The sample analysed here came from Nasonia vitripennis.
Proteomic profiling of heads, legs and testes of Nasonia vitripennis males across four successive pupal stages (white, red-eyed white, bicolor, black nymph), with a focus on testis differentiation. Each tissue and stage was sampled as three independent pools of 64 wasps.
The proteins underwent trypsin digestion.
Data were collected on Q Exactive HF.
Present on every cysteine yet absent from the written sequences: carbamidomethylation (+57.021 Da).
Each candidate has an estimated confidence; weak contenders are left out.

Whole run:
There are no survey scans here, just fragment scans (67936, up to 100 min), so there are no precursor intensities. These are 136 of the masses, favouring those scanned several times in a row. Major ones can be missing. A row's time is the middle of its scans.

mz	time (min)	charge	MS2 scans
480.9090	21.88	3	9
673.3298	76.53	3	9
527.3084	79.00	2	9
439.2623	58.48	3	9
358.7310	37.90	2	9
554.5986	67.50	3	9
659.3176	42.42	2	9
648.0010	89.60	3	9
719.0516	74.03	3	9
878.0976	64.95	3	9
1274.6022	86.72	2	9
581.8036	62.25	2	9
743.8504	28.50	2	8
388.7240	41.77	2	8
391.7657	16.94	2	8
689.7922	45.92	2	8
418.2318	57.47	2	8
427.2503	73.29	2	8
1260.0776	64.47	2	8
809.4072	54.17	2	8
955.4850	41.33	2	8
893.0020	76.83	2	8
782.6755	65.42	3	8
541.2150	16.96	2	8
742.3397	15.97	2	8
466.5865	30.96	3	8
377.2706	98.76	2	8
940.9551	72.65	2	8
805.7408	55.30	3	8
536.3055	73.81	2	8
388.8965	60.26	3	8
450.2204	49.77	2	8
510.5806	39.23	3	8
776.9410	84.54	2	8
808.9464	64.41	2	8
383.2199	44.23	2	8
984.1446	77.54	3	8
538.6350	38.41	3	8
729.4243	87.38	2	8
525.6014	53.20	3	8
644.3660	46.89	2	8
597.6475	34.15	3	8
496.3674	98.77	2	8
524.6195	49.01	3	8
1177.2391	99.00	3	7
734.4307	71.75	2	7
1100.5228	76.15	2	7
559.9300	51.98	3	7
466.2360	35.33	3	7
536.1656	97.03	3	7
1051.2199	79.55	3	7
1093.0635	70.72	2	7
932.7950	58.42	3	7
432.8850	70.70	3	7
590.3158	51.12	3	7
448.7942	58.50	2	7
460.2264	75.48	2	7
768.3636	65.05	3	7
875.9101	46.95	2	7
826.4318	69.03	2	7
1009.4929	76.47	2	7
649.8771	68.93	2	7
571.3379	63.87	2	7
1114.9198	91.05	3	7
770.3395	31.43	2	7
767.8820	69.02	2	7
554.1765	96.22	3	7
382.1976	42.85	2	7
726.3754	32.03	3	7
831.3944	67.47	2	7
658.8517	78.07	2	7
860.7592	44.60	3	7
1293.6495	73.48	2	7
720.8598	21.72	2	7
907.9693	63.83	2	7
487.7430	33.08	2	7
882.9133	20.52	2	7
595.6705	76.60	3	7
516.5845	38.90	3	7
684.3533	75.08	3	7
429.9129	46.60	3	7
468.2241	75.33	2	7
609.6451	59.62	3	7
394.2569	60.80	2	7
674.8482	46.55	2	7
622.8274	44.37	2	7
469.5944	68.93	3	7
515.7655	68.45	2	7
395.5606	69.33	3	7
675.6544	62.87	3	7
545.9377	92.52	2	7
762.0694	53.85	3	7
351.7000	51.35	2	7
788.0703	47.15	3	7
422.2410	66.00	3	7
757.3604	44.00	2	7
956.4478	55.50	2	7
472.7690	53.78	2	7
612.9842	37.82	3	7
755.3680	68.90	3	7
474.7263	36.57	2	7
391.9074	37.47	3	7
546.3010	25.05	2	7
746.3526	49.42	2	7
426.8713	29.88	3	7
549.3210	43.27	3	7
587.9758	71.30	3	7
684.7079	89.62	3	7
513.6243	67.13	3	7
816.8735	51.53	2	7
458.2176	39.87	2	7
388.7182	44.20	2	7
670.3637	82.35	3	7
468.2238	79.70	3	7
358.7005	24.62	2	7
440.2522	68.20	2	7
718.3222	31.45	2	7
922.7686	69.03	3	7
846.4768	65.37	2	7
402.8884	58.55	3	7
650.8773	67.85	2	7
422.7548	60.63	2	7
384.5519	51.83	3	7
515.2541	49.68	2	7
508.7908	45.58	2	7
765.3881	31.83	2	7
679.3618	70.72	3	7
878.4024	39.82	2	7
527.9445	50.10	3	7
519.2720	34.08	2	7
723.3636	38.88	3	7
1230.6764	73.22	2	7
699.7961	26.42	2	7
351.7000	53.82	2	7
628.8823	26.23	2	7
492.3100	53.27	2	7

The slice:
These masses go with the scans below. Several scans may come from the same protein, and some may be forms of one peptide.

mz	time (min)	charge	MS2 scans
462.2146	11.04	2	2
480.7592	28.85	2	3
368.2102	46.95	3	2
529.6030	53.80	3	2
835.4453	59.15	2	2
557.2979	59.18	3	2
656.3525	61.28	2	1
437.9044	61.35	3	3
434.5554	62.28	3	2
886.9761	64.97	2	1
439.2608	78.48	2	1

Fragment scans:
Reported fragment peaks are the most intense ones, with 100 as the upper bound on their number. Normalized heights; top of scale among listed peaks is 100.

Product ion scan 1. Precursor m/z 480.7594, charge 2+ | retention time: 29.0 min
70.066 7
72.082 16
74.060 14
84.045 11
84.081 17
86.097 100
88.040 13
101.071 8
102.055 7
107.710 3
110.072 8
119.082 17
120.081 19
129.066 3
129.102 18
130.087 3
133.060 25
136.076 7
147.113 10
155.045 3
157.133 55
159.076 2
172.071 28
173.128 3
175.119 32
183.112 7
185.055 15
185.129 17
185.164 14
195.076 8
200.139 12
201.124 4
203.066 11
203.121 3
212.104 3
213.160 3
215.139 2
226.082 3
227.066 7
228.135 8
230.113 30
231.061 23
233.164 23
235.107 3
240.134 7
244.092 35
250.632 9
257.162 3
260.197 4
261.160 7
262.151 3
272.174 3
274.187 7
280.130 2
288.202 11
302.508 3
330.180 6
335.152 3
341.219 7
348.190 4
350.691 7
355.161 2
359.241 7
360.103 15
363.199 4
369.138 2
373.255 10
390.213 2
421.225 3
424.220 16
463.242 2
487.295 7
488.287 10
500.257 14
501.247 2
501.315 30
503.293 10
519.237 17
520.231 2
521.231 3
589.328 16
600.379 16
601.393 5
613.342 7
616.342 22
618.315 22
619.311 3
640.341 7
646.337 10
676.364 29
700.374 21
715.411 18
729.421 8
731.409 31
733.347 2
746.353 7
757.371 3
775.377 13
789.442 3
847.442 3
Proposed sequence: TQLDLQSR
Probability correct: 90%
Alternatives: none in contention
Protein: Lipase maturation factor (100118584, A0A7M7HA50)
Fragment ions: 86.097 = imm L/I, 175.119 = y1, 731.409 = y6, 230.113 = b2, 618.315 = y5, 74.060 = a1, 88.040 = imm D, 84.045 = imm Q-NH3, 503.293 = y4, 101.071 = imm Q, 421.225 = y7-H2O^2+, 212.104 = b2-H2O, 262.151 = y2, 390.213 = y3
Looks chimeric with: DDEVQVVR, charge 2, m/z 480.24; its peaks: 231.061 = b2, 274.187 = y2, 360.103 = b3, 373.255 = y3, 501.315 = y4, 600.379 = y5, 729.421 = y6

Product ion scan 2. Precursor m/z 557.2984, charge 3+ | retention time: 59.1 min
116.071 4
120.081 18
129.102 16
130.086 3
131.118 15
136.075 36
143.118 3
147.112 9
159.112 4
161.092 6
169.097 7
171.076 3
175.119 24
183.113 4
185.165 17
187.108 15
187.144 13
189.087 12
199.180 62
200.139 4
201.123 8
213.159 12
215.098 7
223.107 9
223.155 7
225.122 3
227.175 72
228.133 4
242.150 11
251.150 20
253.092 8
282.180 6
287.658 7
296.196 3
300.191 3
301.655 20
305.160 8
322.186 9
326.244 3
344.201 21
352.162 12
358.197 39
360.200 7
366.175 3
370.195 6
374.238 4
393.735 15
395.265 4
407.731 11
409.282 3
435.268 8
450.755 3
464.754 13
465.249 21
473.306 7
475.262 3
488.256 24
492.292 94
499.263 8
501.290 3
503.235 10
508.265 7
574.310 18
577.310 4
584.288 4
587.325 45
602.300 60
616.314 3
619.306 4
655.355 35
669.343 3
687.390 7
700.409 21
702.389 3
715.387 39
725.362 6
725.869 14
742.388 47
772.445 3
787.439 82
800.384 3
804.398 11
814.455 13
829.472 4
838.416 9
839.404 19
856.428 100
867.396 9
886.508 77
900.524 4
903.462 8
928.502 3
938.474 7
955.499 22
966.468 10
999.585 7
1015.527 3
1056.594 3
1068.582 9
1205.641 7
Proposed sequence: VDHLHLVNSYGLFR
Probability correct: 99%
Alternatives: none in contention
Protein: Lipase maturation factor (100118584, A0A7M7HA50)
Fragment ions: 856.428 = y7, 492.292 = y4, 602.300 = b5, 742.388 = y6, 715.387 = b6, 358.197 = b6^2+, 136.075 = imm Y, 655.355 = y5, 175.119 = y1, 955.499 = y8, 465.249 = b4, 251.150 = internal-HL, 301.655 = b5^2+, 839.404 = y7-NH3, 574.310 = a5, 120.081 = imm F, 185.165 = internal-LV-CO, 187.108 = a2, 814.455 = b7, 464.754 = b8^2+, 352.162 = b3, 213.159 = internal-LV, 407.731 = b7^2+, 503.235 = internal-DHLH, 1068.582 = y9, 322.186 = y2, 838.416 = y7-H2O, 305.160 = y2-NH3, 499.263 = b9-H2O^2+, 253.092 = internal-DH, 435.268 = y3, 687.390 = a6, 223.155 = internal-HL-CO, 1205.641 = y10, 938.474 = y8-NH3, 508.265 = b9^2+, 725.362 = y6-NH3, 584.288 = b5-H2O, 501.290 = internal-HLHL, 475.262 = y4-NH3, 366.175 = internal-DHL, 1015.527 = b9, 928.502 = b8

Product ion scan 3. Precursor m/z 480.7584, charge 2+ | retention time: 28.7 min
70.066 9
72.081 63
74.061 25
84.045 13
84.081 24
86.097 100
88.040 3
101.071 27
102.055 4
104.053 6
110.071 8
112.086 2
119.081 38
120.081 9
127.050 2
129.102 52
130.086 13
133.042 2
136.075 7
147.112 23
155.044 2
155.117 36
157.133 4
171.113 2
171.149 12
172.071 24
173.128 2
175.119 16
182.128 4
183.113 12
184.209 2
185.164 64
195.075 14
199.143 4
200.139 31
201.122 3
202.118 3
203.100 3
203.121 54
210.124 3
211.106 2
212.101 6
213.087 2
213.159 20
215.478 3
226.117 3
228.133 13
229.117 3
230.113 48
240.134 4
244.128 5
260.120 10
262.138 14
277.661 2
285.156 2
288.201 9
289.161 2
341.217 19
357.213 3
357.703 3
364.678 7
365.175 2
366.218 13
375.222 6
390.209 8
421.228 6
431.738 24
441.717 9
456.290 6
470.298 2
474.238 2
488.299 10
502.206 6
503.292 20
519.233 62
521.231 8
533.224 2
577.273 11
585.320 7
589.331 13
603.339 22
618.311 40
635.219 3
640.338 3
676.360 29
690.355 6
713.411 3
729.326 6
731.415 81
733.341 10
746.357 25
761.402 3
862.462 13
Same precursor as scan 1 and at about the same time. Recurring here: that scan's b2, y1, y3, y4, y5 and y6.
Proposed sequence: TQLDLQSR
Probability correct: 99%
Alternatives: none in contention
Protein: Lipase maturation factor (100118584, A0A7M7HA50)
Fragment ions: 86.097 = imm L/I, 731.415 = y6, 230.113 = b2, 618.311 = y5, 101.071 = imm Q, 74.061 = a1, 503.292 = y4, 175.119 = y1, 84.045 = imm Q-NH3, 390.209 = y3, 421.228 = y7-H2O^2+, 212.101 = b2-H2O, 88.040 = imm D, 202.118 = a2, 213.087 = b2-NH3, 112.086 = imm R-NH3

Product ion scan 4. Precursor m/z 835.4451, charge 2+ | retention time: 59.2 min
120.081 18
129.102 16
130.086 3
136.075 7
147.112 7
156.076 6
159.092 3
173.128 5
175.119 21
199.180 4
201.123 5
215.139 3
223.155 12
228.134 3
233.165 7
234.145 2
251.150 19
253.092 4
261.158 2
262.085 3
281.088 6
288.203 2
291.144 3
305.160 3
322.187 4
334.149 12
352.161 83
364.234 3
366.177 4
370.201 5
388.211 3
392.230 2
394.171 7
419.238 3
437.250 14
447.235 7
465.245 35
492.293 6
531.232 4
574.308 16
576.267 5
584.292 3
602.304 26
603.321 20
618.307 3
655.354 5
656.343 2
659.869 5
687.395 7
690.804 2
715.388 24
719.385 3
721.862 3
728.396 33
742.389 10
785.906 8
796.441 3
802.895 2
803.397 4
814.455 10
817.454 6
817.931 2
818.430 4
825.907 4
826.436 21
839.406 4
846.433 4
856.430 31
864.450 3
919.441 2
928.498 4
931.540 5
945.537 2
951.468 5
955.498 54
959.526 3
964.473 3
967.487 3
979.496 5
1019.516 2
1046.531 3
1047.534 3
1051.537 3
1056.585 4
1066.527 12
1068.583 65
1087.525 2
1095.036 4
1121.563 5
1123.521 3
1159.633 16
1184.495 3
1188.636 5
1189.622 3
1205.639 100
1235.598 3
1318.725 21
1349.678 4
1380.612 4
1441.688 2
The same neutral mass as scan 2, in a different charge state and at about the same time. Recurring here: scan 2's y2, y4, y5, y6, y7, y8, y9 and y10.
Proposed sequence: VDHLHLVNSYGLFR
Probability correct: 99%
Alternatives: none in contention
Protein: Lipase maturation factor (100118584, A0A7M7HA50)
Fragment ions: 1205.639 = y10, 352.161 = b3, 1068.583 = y9, 955.498 = y8, 465.245 = b4, 728.396 = y12^2+, 856.430 = y7, 602.304 = b5, 715.388 = b6, 1318.725 = y11, 175.119 = y1, 826.436 = prec-H2O^2+, 603.321 = y10^2+, 251.150 = internal-HL, 120.081 = imm F, 574.308 = a5, 437.250 = a4, 223.155 = internal-HL-CO, 334.149 = b3-H2O, 742.389 = y6, 814.455 = b7, 785.906 = y13^2+, 687.395 = a6, 233.165 = internal-LF-CO, 447.235 = b4-H2O, 136.075 = imm Y, 492.293 = y4, 659.869 = y11^2+, 655.354 = y5, 366.177 = internal-DHL, 928.498 = b8, 322.187 = y2, 253.092 = internal-DH, 839.406 = y7-NH3, 305.160 = y2-NH3, 584.292 = b5-H2O, 618.307 = b11^2+, 388.211 = internal-HLH, 719.385 = y12-H2O^2+, 364.234 = internal-LHL, 796.441 = b7-H2O, 261.158 = internal-LF

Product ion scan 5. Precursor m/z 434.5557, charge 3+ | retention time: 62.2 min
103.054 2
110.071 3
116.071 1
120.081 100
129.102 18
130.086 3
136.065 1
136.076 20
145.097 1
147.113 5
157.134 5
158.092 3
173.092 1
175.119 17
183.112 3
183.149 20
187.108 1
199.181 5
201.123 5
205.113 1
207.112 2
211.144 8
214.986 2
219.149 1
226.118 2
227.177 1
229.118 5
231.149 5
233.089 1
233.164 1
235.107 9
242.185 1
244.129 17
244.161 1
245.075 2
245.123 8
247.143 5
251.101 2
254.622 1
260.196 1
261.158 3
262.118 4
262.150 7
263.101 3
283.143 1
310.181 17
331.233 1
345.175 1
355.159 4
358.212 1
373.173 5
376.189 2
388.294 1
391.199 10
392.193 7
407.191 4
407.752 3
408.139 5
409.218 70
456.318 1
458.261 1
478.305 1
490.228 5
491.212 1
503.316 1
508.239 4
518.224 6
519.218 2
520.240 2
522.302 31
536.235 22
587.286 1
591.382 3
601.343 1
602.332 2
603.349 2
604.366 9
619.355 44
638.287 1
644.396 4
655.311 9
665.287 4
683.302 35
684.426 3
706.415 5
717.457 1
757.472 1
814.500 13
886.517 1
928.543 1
Proposed sequence: KDEYFPIFSR
Probability correct: 99%
Alternatives: none in contention
Protein: Lipase maturation factor (100118584, A0A7M7HA50)
Fragment ions: 120.081 = imm F, 409.218 = y3, 619.355 = y5, 683.302 = b5, 522.302 = y4, 536.235 = b4, 183.149 = internal-PI-CO, 136.076 = imm Y, 310.181 = y5^2+, 175.119 = y1, 244.129 = b2, 655.311 = a5, 235.107 = internal-FS, 245.123 = y2-NH3, 211.144 = internal-PI, 392.193 = y3-NH3, 262.150 = y2, 518.224 = b4-H2O, 408.139 = internal-DEY, 373.173 = b3, 665.287 = b5-H2O, 355.159 = b3-H2O, 508.239 = a4, 158.092 = y1-NH3, 261.158 = internal-IF, 207.112 = internal-FS-CO, 245.075 = internal-DE, 602.332 = y5-NH3, 226.118 = b2-H2O, 205.113 = y3^2+, 601.343 = y5-H2O, 358.212 = internal-FPI, 587.286 = y9^2+, 345.175 = a3, 233.164 = internal-IF-CO
Looks chimeric with: LDFNPLTDKLK, charge 3, m/z 435.24; its peaks: 147.113 = y1, 229.118 = b2, 260.196 = y2, 376.189 = b3, 388.294 = y3, 490.228 = b4, 503.316 = y4, 604.366 = y5, 814.500 = y7, 928.543 = y8

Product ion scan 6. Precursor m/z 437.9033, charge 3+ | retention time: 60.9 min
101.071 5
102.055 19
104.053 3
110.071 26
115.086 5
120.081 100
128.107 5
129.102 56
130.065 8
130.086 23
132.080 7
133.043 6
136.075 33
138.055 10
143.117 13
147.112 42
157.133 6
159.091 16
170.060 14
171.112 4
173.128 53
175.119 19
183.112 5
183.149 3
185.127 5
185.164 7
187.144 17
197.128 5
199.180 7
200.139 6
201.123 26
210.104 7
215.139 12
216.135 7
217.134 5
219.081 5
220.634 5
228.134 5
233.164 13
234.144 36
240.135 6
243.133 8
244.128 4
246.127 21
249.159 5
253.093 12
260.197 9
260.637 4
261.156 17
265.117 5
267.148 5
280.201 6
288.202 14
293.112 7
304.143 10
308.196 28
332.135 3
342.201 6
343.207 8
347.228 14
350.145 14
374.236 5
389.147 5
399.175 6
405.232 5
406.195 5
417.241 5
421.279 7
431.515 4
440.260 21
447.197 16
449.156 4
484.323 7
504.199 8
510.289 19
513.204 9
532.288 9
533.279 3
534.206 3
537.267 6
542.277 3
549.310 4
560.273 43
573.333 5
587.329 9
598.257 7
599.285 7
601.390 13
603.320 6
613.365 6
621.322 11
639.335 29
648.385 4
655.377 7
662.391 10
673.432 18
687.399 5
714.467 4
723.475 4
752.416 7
Proposed sequence: DHPPLIEYLSK
Probability correct: 99%
Alternatives: none in contention
Protein: Lipase maturation factor (100118584, A0A7M7HA50)
Fragment ions: 129.102 = y1-H2O, 147.112 = y1, 234.144 = y2, 136.075 = imm Y, 639.335 = y5, 308.196 = internal-PPL, 110.071 = imm H, 130.086 = y1-NH3, 510.289 = y4, 102.055 = imm E, 447.197 = b4, 350.145 = b3, 347.228 = y3, 253.093 = b2, 621.322 = y5-H2O, 216.135 = y2-H2O, 752.416 = y6, 421.279 = internal-PPLI, 406.195 = internal-IEY, 332.135 = b3-H2O

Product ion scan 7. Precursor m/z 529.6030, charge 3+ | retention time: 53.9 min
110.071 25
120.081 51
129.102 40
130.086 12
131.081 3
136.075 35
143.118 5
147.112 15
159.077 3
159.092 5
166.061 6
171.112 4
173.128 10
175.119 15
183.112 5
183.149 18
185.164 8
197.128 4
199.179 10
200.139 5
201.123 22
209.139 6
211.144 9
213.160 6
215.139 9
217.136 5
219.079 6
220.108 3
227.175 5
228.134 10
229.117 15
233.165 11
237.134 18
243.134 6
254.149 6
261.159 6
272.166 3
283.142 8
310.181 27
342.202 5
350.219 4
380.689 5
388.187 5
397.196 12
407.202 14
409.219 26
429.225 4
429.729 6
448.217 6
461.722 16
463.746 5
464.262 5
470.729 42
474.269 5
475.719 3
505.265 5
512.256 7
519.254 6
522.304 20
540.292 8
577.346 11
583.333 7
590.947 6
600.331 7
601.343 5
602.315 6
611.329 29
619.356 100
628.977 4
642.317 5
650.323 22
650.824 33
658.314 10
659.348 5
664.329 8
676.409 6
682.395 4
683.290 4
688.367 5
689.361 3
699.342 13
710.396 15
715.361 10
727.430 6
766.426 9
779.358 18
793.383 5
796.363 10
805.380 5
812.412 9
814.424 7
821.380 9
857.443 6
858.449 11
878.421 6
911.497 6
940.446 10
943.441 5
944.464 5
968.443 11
Relative to scan 5, this peptide measures about 285.14 Da heavier. Recurring here: that scan's y1, y3, y4, y5 and y5^2+. Moved by the same mass: that scan's b3 to 658.314 (b5 here), b4 to 821.380 (b6 here), b5 to 968.443 (b7 here).
Proposed sequence: ERKDEYFPIFSR
Probability correct: 99%
Alternatives: none in contention
Protein: Lipase maturation factor (100118584, A0A7M7HA50)
Fragment ions: 619.356 = y5, 120.081 = imm F, 136.075 = imm Y, 310.181 = y5^2+, 409.219 = y3, 522.304 = y4, 175.119 = y1, 968.443 = b7, 940.446 = a7, 658.314 = b5, 821.380 = b6, 766.426 = y6, 793.383 = a6, 601.343 = y5-H2O, 475.719 = b7-H2O^2+
Looks chimeric with: HVVFGAVVDGM[+15.9949]DVVK, charge 3, m/z 529.94; its peaks: 147.112 = y1, 237.134 = b2, 540.292 = b5, 611.329 = b6, 664.329 = y6, 710.396 = b7, 779.358 = y7

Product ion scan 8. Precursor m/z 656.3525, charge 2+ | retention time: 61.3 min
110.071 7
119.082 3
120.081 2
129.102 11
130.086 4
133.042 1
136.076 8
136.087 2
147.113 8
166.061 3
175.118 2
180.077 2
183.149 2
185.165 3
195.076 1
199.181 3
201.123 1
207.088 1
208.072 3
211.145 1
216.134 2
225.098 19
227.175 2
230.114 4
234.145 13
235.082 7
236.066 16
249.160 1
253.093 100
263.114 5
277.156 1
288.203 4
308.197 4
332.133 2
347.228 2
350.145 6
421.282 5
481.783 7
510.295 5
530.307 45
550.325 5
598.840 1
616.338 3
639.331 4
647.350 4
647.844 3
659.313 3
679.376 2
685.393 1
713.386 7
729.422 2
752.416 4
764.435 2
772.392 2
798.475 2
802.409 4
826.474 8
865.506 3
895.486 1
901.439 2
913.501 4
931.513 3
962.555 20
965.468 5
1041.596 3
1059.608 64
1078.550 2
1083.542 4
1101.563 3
Same neutral mass as scan 6, in a different charge state and at about the same time. The peaks in common include scan 6's b2, b3, y1, y2, y3, y4, y5 and y6.
Proposed sequence: DHPPLIEYLSK
Probability correct: 99%
Alternatives: none in contention
Protein: Lipase maturation factor (100118584, A0A7M7HA50)
Fragment ions: 253.093 = b2, 1059.608 = y9, 530.307 = y9^2+, 962.555 = y8, 225.098 = a2, 234.145 = y2, 129.102 = y1-H2O, 136.076 = imm Y, 147.113 = y1, 110.071 = imm H, 713.386 = internal-PPLIEY, 235.082 = b2-H2O, 481.783 = y8^2+, 350.145 = b3, 550.325 = internal-PPLIE, 421.282 = internal-PPLI, 510.295 = y4, 965.468 = b8, 752.416 = y6, 639.331 = y5, 802.409 = b7, 130.086 = y1-NH3, 308.197 = internal-PPL, 647.350 = prec-H2O^2+, 865.506 = y7, 199.181 = internal-LI-CO, 1041.596 = y9-H2O, 616.338 = internal-PLIEY, 1078.550 = b9, 227.175 = internal-LI, 347.228 = y3, 216.134 = y2-H2O, 183.149 = internal-PL-CO, 332.133 = b3-H2O, 729.422 = internal-PLIEYL, 211.145 = internal-PL, 598.840 = y10^2+, 201.123 = internal-LS, 277.156 = internal-YL, 249.160 = internal-YL-CO

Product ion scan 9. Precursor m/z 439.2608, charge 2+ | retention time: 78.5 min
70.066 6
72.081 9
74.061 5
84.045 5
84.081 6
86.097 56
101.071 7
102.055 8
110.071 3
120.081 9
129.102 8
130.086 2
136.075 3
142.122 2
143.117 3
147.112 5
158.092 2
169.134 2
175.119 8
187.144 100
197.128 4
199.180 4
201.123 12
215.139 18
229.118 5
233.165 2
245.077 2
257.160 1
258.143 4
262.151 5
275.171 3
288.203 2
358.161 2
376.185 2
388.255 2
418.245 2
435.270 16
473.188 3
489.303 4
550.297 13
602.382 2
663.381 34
Proposed sequence: TILDFIR
Probability correct: 99%
Alternatives: none in contention
Protein: Lipase maturation factor (100118584, A0A7M7HA50)
Fragment ions: 187.144 = a2, 86.097 = imm L/I, 663.381 = y5, 215.139 = b2, 435.270 = y3, 550.297 = y4, 120.081 = imm F, 175.119 = y1, 74.061 = a1, 197.128 = b2-H2O, 376.185 = internal-LDF, 418.245 = y3-NH3, 158.092 = y1-NH3, 288.203 = y2
Looks chimeric with: DLEDLELTIQK, charge 3, m/z 439.57; its peaks: 147.112 = y1, 229.118 = b2, 275.171 = y2, 358.161 = b3, 388.255 = y3, 473.188 = b4, 489.303 = y4, 602.382 = y5

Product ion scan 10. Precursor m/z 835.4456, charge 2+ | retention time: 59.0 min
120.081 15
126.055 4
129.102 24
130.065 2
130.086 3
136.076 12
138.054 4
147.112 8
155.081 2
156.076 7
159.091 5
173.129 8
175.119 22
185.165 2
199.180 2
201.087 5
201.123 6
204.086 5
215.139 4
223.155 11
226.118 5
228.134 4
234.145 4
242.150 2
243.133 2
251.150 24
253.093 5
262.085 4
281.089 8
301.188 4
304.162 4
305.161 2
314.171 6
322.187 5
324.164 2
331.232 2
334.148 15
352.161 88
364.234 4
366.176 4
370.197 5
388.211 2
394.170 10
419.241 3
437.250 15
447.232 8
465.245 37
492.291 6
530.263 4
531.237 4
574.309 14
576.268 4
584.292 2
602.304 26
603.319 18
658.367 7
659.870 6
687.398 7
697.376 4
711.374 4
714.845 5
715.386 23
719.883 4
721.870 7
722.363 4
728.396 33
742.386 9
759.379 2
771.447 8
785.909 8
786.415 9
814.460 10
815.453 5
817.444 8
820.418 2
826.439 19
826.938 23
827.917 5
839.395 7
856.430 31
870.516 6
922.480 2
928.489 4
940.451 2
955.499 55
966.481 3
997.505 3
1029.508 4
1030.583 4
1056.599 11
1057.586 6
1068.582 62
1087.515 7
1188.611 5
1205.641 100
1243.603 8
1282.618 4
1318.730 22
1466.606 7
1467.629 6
Same precursor as scan 4 and at about the same time. Shared peaks include scan 4's y8, y9, y10, y10^2+, y11, y11^2+, y12^2+ and y13^2+.
Proposed sequence: VDHLHLVNSYGLFR
Probability correct: 99%
Alternatives: none in contention
Protein: Lipase maturation factor (100118584, A0A7M7HA50)
Fragment ions: 1205.641 = y10, 352.161 = b3, 1068.582 = y9, 955.499 = y8, 465.245 = b4, 728.396 = y12^2+, 856.430 = y7, 602.304 = b5, 251.150 = internal-HL, 715.386 = b6, 826.938 = prec-NH3^2+, 175.119 = y1, 1318.730 = y11, 826.439 = prec-H2O^2+, 603.319 = y10^2+, 334.148 = b3-H2O, 437.250 = a4, 120.081 = imm F, 574.309 = a5, 136.076 = imm Y, 223.155 = internal-HL-CO, 814.460 = b7, 786.415 = y13^2+ M+1, 742.386 = y6, 785.909 = y13^2+, 447.232 = b4-H2O, 687.398 = a6, 659.870 = y11^2+, 492.291 = y4, 253.093 = internal-DH, 1188.611 = y10-NH3, 322.187 = y2, 364.234 = internal-LHL, 366.176 = internal-DHL, 697.376 = b6-H2O, 719.883 = y12-NH3^2+, 305.161 = y2-NH3, 388.211 = internal-HLH, 584.292 = b5-H2O, 324.164 = a3
Looks chimeric with: EALIGVFTHTAPEER, charge 2, m/z 835.43; its peaks: 201.087 = b2, 304.162 = y2, 314.171 = b3, 839.395 = y7, 940.451 = y8, 1087.515 = y9, 1243.603 = y11

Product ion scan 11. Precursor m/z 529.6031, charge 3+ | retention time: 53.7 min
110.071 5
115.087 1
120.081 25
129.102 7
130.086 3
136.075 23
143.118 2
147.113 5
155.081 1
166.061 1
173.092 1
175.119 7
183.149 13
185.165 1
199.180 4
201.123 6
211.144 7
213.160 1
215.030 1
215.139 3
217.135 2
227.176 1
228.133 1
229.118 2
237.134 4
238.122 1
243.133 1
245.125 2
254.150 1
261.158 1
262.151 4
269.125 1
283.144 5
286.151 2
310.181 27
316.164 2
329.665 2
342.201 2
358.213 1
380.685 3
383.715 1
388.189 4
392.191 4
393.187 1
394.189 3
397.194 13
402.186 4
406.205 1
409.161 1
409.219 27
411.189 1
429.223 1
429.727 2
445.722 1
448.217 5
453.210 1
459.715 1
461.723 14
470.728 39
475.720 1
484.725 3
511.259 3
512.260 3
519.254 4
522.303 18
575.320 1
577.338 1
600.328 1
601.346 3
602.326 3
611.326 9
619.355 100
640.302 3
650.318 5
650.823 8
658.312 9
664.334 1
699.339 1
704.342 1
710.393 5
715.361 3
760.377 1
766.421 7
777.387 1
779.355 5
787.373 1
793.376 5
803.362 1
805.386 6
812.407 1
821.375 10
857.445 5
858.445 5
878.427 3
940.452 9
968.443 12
Same precursor as scan 7 and at about the same time. Shared peaks include that scan's b6, b7, y1, y3, y4, y5, y5^2+ and y6.
Proposed sequence: ERKDEYFPIFSR
Probability correct: 99%
Alternatives: none in contention
Protein: Lipase maturation factor (100118584, A0A7M7HA50)
Fragment ions: 619.355 = y5, 310.181 = y5^2+, 409.219 = y3, 120.081 = imm F, 136.075 = imm Y, 522.303 = y4, 183.149 = internal-PI-CO, 968.443 = b7, 821.375 = b6, 940.452 = a7, 658.312 = b5, 175.119 = y1, 211.144 = internal-PI, 766.421 = y6, 793.376 = a6, 402.186 = b6-H2O^2+, 262.151 = y2, 392.191 = y3-NH3, 602.326 = y5-NH3, 601.346 = y5-H2O, 484.725 = b7^2+, 640.302 = b5-H2O, 511.259 = b4-H2O, 245.125 = y2-NH3, 286.151 = b2, 383.715 = y6^2+, 269.125 = b2-NH3, 475.720 = b7-H2O^2+, 803.362 = b6-H2O, 411.189 = b6^2+, 358.213 = internal-FPI, 261.158 = internal-IF
Looks chimeric with: HVVFGAVVDGM[+15.9949]DVVK, charge 3, m/z 529.94; its peaks: 147.113 = y1, 237.134 = b2, 611.326 = b6, 664.334 = y6, 710.393 = b7, 779.355 = y7, 878.427 = y8

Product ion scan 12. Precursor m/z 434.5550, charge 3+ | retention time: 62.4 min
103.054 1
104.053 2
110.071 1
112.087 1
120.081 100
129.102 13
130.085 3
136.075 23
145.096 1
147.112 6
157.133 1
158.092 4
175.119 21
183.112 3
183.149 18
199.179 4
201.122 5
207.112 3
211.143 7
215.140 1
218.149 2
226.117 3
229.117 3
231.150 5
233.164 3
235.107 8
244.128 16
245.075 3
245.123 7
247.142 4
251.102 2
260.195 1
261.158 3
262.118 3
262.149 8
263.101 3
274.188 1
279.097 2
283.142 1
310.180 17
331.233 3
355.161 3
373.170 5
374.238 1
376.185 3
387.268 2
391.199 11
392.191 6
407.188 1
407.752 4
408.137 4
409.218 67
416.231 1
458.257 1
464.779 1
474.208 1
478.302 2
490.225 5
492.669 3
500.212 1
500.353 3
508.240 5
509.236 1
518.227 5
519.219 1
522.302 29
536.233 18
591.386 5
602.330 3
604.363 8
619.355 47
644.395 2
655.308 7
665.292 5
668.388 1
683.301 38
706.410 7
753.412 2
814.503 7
Same precursor as scan 5 and at about the same time. The peaks in common include scan 5's b4, b5, y1, y2, y3, y4, y5 and y5^2+.
Proposed sequence: KDEYFPIFSR
Probability correct: 99%
Alternatives: none in contention
Protein: Lipase maturation factor (100118584, A0A7M7HA50)
Fragment ions: 120.081 = imm F, 409.218 = y3, 619.355 = y5, 683.301 = b5, 522.302 = y4, 136.075 = imm Y, 175.119 = y1, 536.233 = b4, 183.149 = internal-PI-CO, 310.180 = y5^2+, 244.128 = b2, 235.107 = internal-FS, 262.149 = y2, 655.308 = a5, 211.143 = internal-PI, 245.123 = y2-NH3, 392.191 = y3-NH3, 518.227 = b4-H2O, 665.292 = b5-H2O, 508.240 = a4, 373.170 = b3, 408.137 = internal-DEY, 158.092 = y1-NH3, 355.161 = b3-H2O, 602.330 = y5-NH3, 226.117 = b2-H2O, 261.158 = internal-IF, 245.075 = internal-DE, 233.164 = internal-IF-CO, 207.112 = internal-FS-CO, 112.087 = imm R-NH3
Looks chimeric with: LDFNPLTDKLK, charge 3, m/z 435.24; its peaks: 147.112 = y1, 229.117 = b2, 260.195 = y2, 376.185 = b3, 490.225 = b4, 604.363 = y5, 814.503 = y7

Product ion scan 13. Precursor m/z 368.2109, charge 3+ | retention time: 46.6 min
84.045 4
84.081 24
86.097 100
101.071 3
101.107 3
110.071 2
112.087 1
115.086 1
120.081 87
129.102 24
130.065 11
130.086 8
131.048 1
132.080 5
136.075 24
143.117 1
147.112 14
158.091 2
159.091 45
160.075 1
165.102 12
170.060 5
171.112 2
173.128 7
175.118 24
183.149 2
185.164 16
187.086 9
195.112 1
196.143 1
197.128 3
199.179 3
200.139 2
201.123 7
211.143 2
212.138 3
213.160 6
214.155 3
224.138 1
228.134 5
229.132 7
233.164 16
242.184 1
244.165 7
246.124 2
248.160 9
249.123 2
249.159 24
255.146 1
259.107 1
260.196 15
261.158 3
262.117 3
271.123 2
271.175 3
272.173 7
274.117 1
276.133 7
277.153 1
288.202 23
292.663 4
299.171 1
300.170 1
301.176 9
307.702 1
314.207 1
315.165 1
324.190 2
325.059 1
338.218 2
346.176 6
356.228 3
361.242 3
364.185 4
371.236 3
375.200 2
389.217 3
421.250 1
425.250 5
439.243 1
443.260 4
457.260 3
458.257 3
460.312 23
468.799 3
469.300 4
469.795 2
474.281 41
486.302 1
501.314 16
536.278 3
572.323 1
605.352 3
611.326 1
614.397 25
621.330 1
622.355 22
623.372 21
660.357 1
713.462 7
Proposed sequence: KVQSWWIR
Probability correct: 99%
Alternatives: none in contention
Protein: Lipase maturation factor (100118584, A0A7M7HA50)
Fragment ions: 86.097 = imm L/I, 159.091 = imm W, 474.281 = y3, 84.081 = imm K-NH3, 175.118 = y1, 288.202 = y2, 229.132 = y3-NH3^2+, 425.250 = b4-H2O, 443.260 = b4, 84.045 = imm Q-NH3, 356.228 = b3, 271.175 = y2-NH3, 101.107 = a1, 101.071 = imm Q, 211.143 = b2-NH3, 158.091 = y1-NH3, 338.218 = b3-H2O, 112.087 = imm R-NH3, 660.357 = y4, 611.326 = b5-H2O, 315.165 = internal-VQS
Looks chimeric with: FQLVLTRPK, charge 3, m/z 367.90; its peaks: 147.112 = y1, 244.165 = y2, 276.133 = b2, 389.217 = b3, 501.314 = y4, 614.397 = y5, 713.462 = y6

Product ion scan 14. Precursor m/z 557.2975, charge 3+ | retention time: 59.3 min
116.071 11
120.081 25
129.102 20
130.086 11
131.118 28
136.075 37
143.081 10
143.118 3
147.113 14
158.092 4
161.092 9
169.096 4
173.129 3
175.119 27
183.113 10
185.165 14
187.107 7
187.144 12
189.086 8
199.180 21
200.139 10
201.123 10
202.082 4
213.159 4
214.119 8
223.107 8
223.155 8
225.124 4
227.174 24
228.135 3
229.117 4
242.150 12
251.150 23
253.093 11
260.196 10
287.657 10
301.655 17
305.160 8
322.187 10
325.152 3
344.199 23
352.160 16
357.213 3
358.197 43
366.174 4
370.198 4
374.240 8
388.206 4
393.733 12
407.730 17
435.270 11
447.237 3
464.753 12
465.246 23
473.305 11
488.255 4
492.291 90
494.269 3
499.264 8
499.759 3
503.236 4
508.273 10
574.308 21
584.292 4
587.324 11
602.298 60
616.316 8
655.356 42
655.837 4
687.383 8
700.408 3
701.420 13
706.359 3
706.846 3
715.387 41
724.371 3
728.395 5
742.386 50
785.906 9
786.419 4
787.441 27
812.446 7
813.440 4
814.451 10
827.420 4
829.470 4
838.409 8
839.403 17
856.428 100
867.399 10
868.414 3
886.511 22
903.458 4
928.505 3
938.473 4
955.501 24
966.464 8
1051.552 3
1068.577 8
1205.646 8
Same precursor as scan 2 and at about the same time. The peaks in common include scan 2's y3, y4, y5, y6, y7, y8, y9 and y10.
Proposed sequence: VDHLHLVNSYGLFR
Probability correct: 99%
Alternatives: none in contention
Protein: Lipase maturation factor (100118584, A0A7M7HA50)
Fragment ions: 856.428 = y7, 492.291 = y4, 602.298 = b5, 742.386 = y6, 358.197 = b6^2+, 655.356 = y5, 715.387 = b6, 136.075 = imm Y, 175.119 = y1, 120.081 = imm F, 955.501 = y8, 251.150 = internal-HL, 465.246 = b4, 574.308 = a5, 407.730 = b7^2+, 839.403 = y7-NH3, 301.655 = b5^2+, 352.160 = b3, 185.165 = internal-LV-CO, 464.753 = b8^2+, 253.093 = internal-DH, 435.270 = y3, 322.187 = y2, 814.451 = b7, 508.273 = b9^2+, 785.906 = y13^2+, 214.119 = internal-VN, 305.160 = y2-NH3, 223.155 = internal-HL-CO, 1205.646 = y10, 1068.577 = y9, 499.264 = b9-H2O^2+, 187.107 = a2, 728.395 = y12^2+, 938.473 = y8-NH3, 503.236 = internal-DHLH, 213.159 = internal-LV, 158.092 = y1-NH3, 202.082 = internal-NS, 366.174 = internal-DHL, 388.206 = internal-HLH, 584.292 = b5-H2O, 928.505 = b8, 724.371 = y6-H2O, 1051.552 = y9-NH3, 499.759 = b9-NH3^2+, 447.237 = b4-H2O

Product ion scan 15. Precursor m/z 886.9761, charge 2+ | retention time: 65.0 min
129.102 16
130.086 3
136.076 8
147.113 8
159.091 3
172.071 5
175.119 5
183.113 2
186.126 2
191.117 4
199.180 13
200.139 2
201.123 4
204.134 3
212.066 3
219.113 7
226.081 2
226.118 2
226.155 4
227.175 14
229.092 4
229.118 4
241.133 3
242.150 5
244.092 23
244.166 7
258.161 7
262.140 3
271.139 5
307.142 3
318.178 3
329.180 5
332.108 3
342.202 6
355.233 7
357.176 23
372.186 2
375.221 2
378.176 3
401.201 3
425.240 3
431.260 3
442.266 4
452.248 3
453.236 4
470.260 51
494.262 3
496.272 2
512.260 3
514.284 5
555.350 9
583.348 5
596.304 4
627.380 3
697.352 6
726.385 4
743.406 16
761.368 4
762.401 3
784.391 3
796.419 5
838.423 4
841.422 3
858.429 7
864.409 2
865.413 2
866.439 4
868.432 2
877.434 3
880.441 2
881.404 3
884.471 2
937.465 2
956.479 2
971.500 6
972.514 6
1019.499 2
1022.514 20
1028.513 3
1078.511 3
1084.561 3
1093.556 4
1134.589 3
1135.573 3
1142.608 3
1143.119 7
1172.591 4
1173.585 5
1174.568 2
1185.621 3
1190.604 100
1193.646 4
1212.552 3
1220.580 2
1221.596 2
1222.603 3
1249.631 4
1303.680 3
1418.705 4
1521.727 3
Proposed sequence: IIQDIPAPEVTNSTFK
Probability correct: 99%
Alternatives: none in contention
Protein: Lipase maturation factor (100118584, A0A7M7HA50)
Fragment ions: 1190.604 = y11, 470.260 = b4, 244.092 = internal-QD, 357.176 = internal-IQD, 1022.514 = y9, 129.102 = y1-H2O, 227.175 = b2, 199.180 = a2, 555.350 = a5, 147.113 = y1, 355.233 = b3, 697.352 = y6, 242.150 = internal-IQ, 583.348 = b5, 796.419 = y7, 1173.585 = y11-NH3, 229.118 = internal-DI, 1093.556 = y10, 201.123 = internal-VT, 453.236 = b4-NH3, 442.266 = a4, 1172.591 = y11-H2O, 596.304 = y5, 1418.705 = y13, 130.086 = y1-NH3, 1303.680 = y12, 494.262 = internal-PAPEV, 452.248 = b4-H2O, 183.113 = internal-VT-H2O
Looks chimeric with: FATDDSYLDPTNLNGK, charge 2, m/z 885.91; its peaks: 204.134 = y2, 219.113 = b2, 318.178 = y3, 431.260 = y4, 743.406 = y7, 858.429 = y8

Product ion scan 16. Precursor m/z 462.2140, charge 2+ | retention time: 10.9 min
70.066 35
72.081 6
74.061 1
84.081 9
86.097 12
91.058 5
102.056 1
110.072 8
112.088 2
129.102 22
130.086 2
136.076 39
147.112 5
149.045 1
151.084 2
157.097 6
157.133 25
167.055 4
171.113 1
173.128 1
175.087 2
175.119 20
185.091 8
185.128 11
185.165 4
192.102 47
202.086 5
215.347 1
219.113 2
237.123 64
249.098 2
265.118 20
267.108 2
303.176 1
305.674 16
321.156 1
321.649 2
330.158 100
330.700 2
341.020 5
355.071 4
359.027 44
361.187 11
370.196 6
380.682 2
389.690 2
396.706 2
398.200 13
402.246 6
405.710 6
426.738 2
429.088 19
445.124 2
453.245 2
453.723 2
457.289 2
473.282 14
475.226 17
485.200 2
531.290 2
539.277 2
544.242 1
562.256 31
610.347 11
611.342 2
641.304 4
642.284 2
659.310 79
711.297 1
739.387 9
Proposed sequence: YTPSNADR
Probability correct: 99%
Alternatives: none in contention
Protein: Lipase maturation factor (100118584, A0A7M7HA50)
Fragment ions: 330.158 = y6^2+, 659.310 = y6, 237.123 = a2, 136.076 = imm Y, 70.066 = imm P, 562.256 = y5, 175.119 = y1, 265.118 = b2, 475.226 = y4, 185.091 = internal-PS, 157.097 = internal-PS-CO, 641.304 = y6-H2O, 321.649 = y6-NH3^2+, 380.682 = y7^2+, 485.200 = internal-PSNAD, 642.284 = y6-NH3, 112.088 = imm R-NH3, 544.242 = y5-H2O, 321.156 = y6-H2O^2+, 74.061 = imm T

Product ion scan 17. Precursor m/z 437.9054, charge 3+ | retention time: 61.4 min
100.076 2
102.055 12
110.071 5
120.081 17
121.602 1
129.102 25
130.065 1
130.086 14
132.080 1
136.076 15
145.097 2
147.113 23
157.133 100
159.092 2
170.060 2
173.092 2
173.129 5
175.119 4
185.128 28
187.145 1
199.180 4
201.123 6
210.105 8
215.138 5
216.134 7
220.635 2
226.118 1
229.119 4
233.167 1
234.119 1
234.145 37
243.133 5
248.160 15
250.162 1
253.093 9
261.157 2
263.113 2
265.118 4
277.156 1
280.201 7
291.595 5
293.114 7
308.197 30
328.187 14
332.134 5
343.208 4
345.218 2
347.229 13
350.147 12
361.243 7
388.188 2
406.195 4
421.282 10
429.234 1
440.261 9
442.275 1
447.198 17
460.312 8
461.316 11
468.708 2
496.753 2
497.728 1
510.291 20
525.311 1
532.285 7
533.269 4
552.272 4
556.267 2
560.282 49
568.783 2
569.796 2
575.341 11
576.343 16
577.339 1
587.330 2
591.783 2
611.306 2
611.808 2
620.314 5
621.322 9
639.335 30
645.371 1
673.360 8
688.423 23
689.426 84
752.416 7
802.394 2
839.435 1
Same neutral mass as scan 8, in a different charge state and at about the same time. Recurring here: that scan's b2, b3, y1, y2, y3, y4, y5 and y6.
Proposed sequence: DHPPLIEYLSK
Probability correct: 90%
Alternatives: none in contention
Protein: Lipase maturation factor (100118584, A0A7M7HA50)
Fragment ions: 560.282 = b5, 234.145 = y2, 639.335 = y5, 308.197 = internal-PPL, 129.102 = y1-H2O, 147.113 = y1, 510.291 = y4, 447.198 = b4, 136.076 = imm Y, 130.086 = y1-NH3, 347.229 = y3, 102.055 = imm E, 350.147 = b3, 421.282 = internal-PPLI, 253.093 = b2, 621.322 = y5-H2O, 673.360 = b6, 752.416 = y6, 216.134 = y2-H2O, 532.285 = a5, 332.134 = b3-H2O, 110.071 = imm H, 406.195 = internal-IEY, 388.188 = internal-IEY-H2O, 645.371 = a6

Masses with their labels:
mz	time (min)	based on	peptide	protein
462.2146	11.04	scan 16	YTPSNADR	Lipase maturation factor (A0A7M7HA50)
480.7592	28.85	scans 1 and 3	TQLDLQSR	Lipase maturation factor (A0A7M7HA50)
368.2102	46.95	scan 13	KVQSWWIR	Lipase maturation factor (A0A7M7HA50)
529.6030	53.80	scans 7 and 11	ERKDEYFPIFSR	Lipase maturation factor (A0A7M7HA50)
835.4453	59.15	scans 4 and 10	VDHLHLVNSYGLFR	Lipase maturation factor (A0A7M7HA50)
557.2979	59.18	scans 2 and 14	VDHLHLVNSYGLFR	Lipase maturation factor (A0A7M7HA50)
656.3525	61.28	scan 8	DHPPLIEYLSK	Lipase maturation factor (A0A7M7HA50)
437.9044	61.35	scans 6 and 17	DHPPLIEYLSK	Lipase maturation factor (A0A7M7HA50)
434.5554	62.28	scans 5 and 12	KDEYFPIFSR	Lipase maturation factor (A0A7M7HA50)
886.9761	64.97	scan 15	IIQDIPAPEVTNSTFK	Lipase maturation factor (A0A7M7HA50)
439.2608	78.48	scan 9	TILDFIR	Lipase maturation factor (A0A7M7HA50)

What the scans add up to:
- Scans 1, 2, 3, 4, 5, 6, 7, 8, 9, 10, 11, 12, 13, 14, 15, 16 and 17: 9 peptides of Lipase maturation factor (100118584, A0A7M7HA50). These scans cover residues 44-51, 429-442, 551-589 and 592-614 of its 640 residues.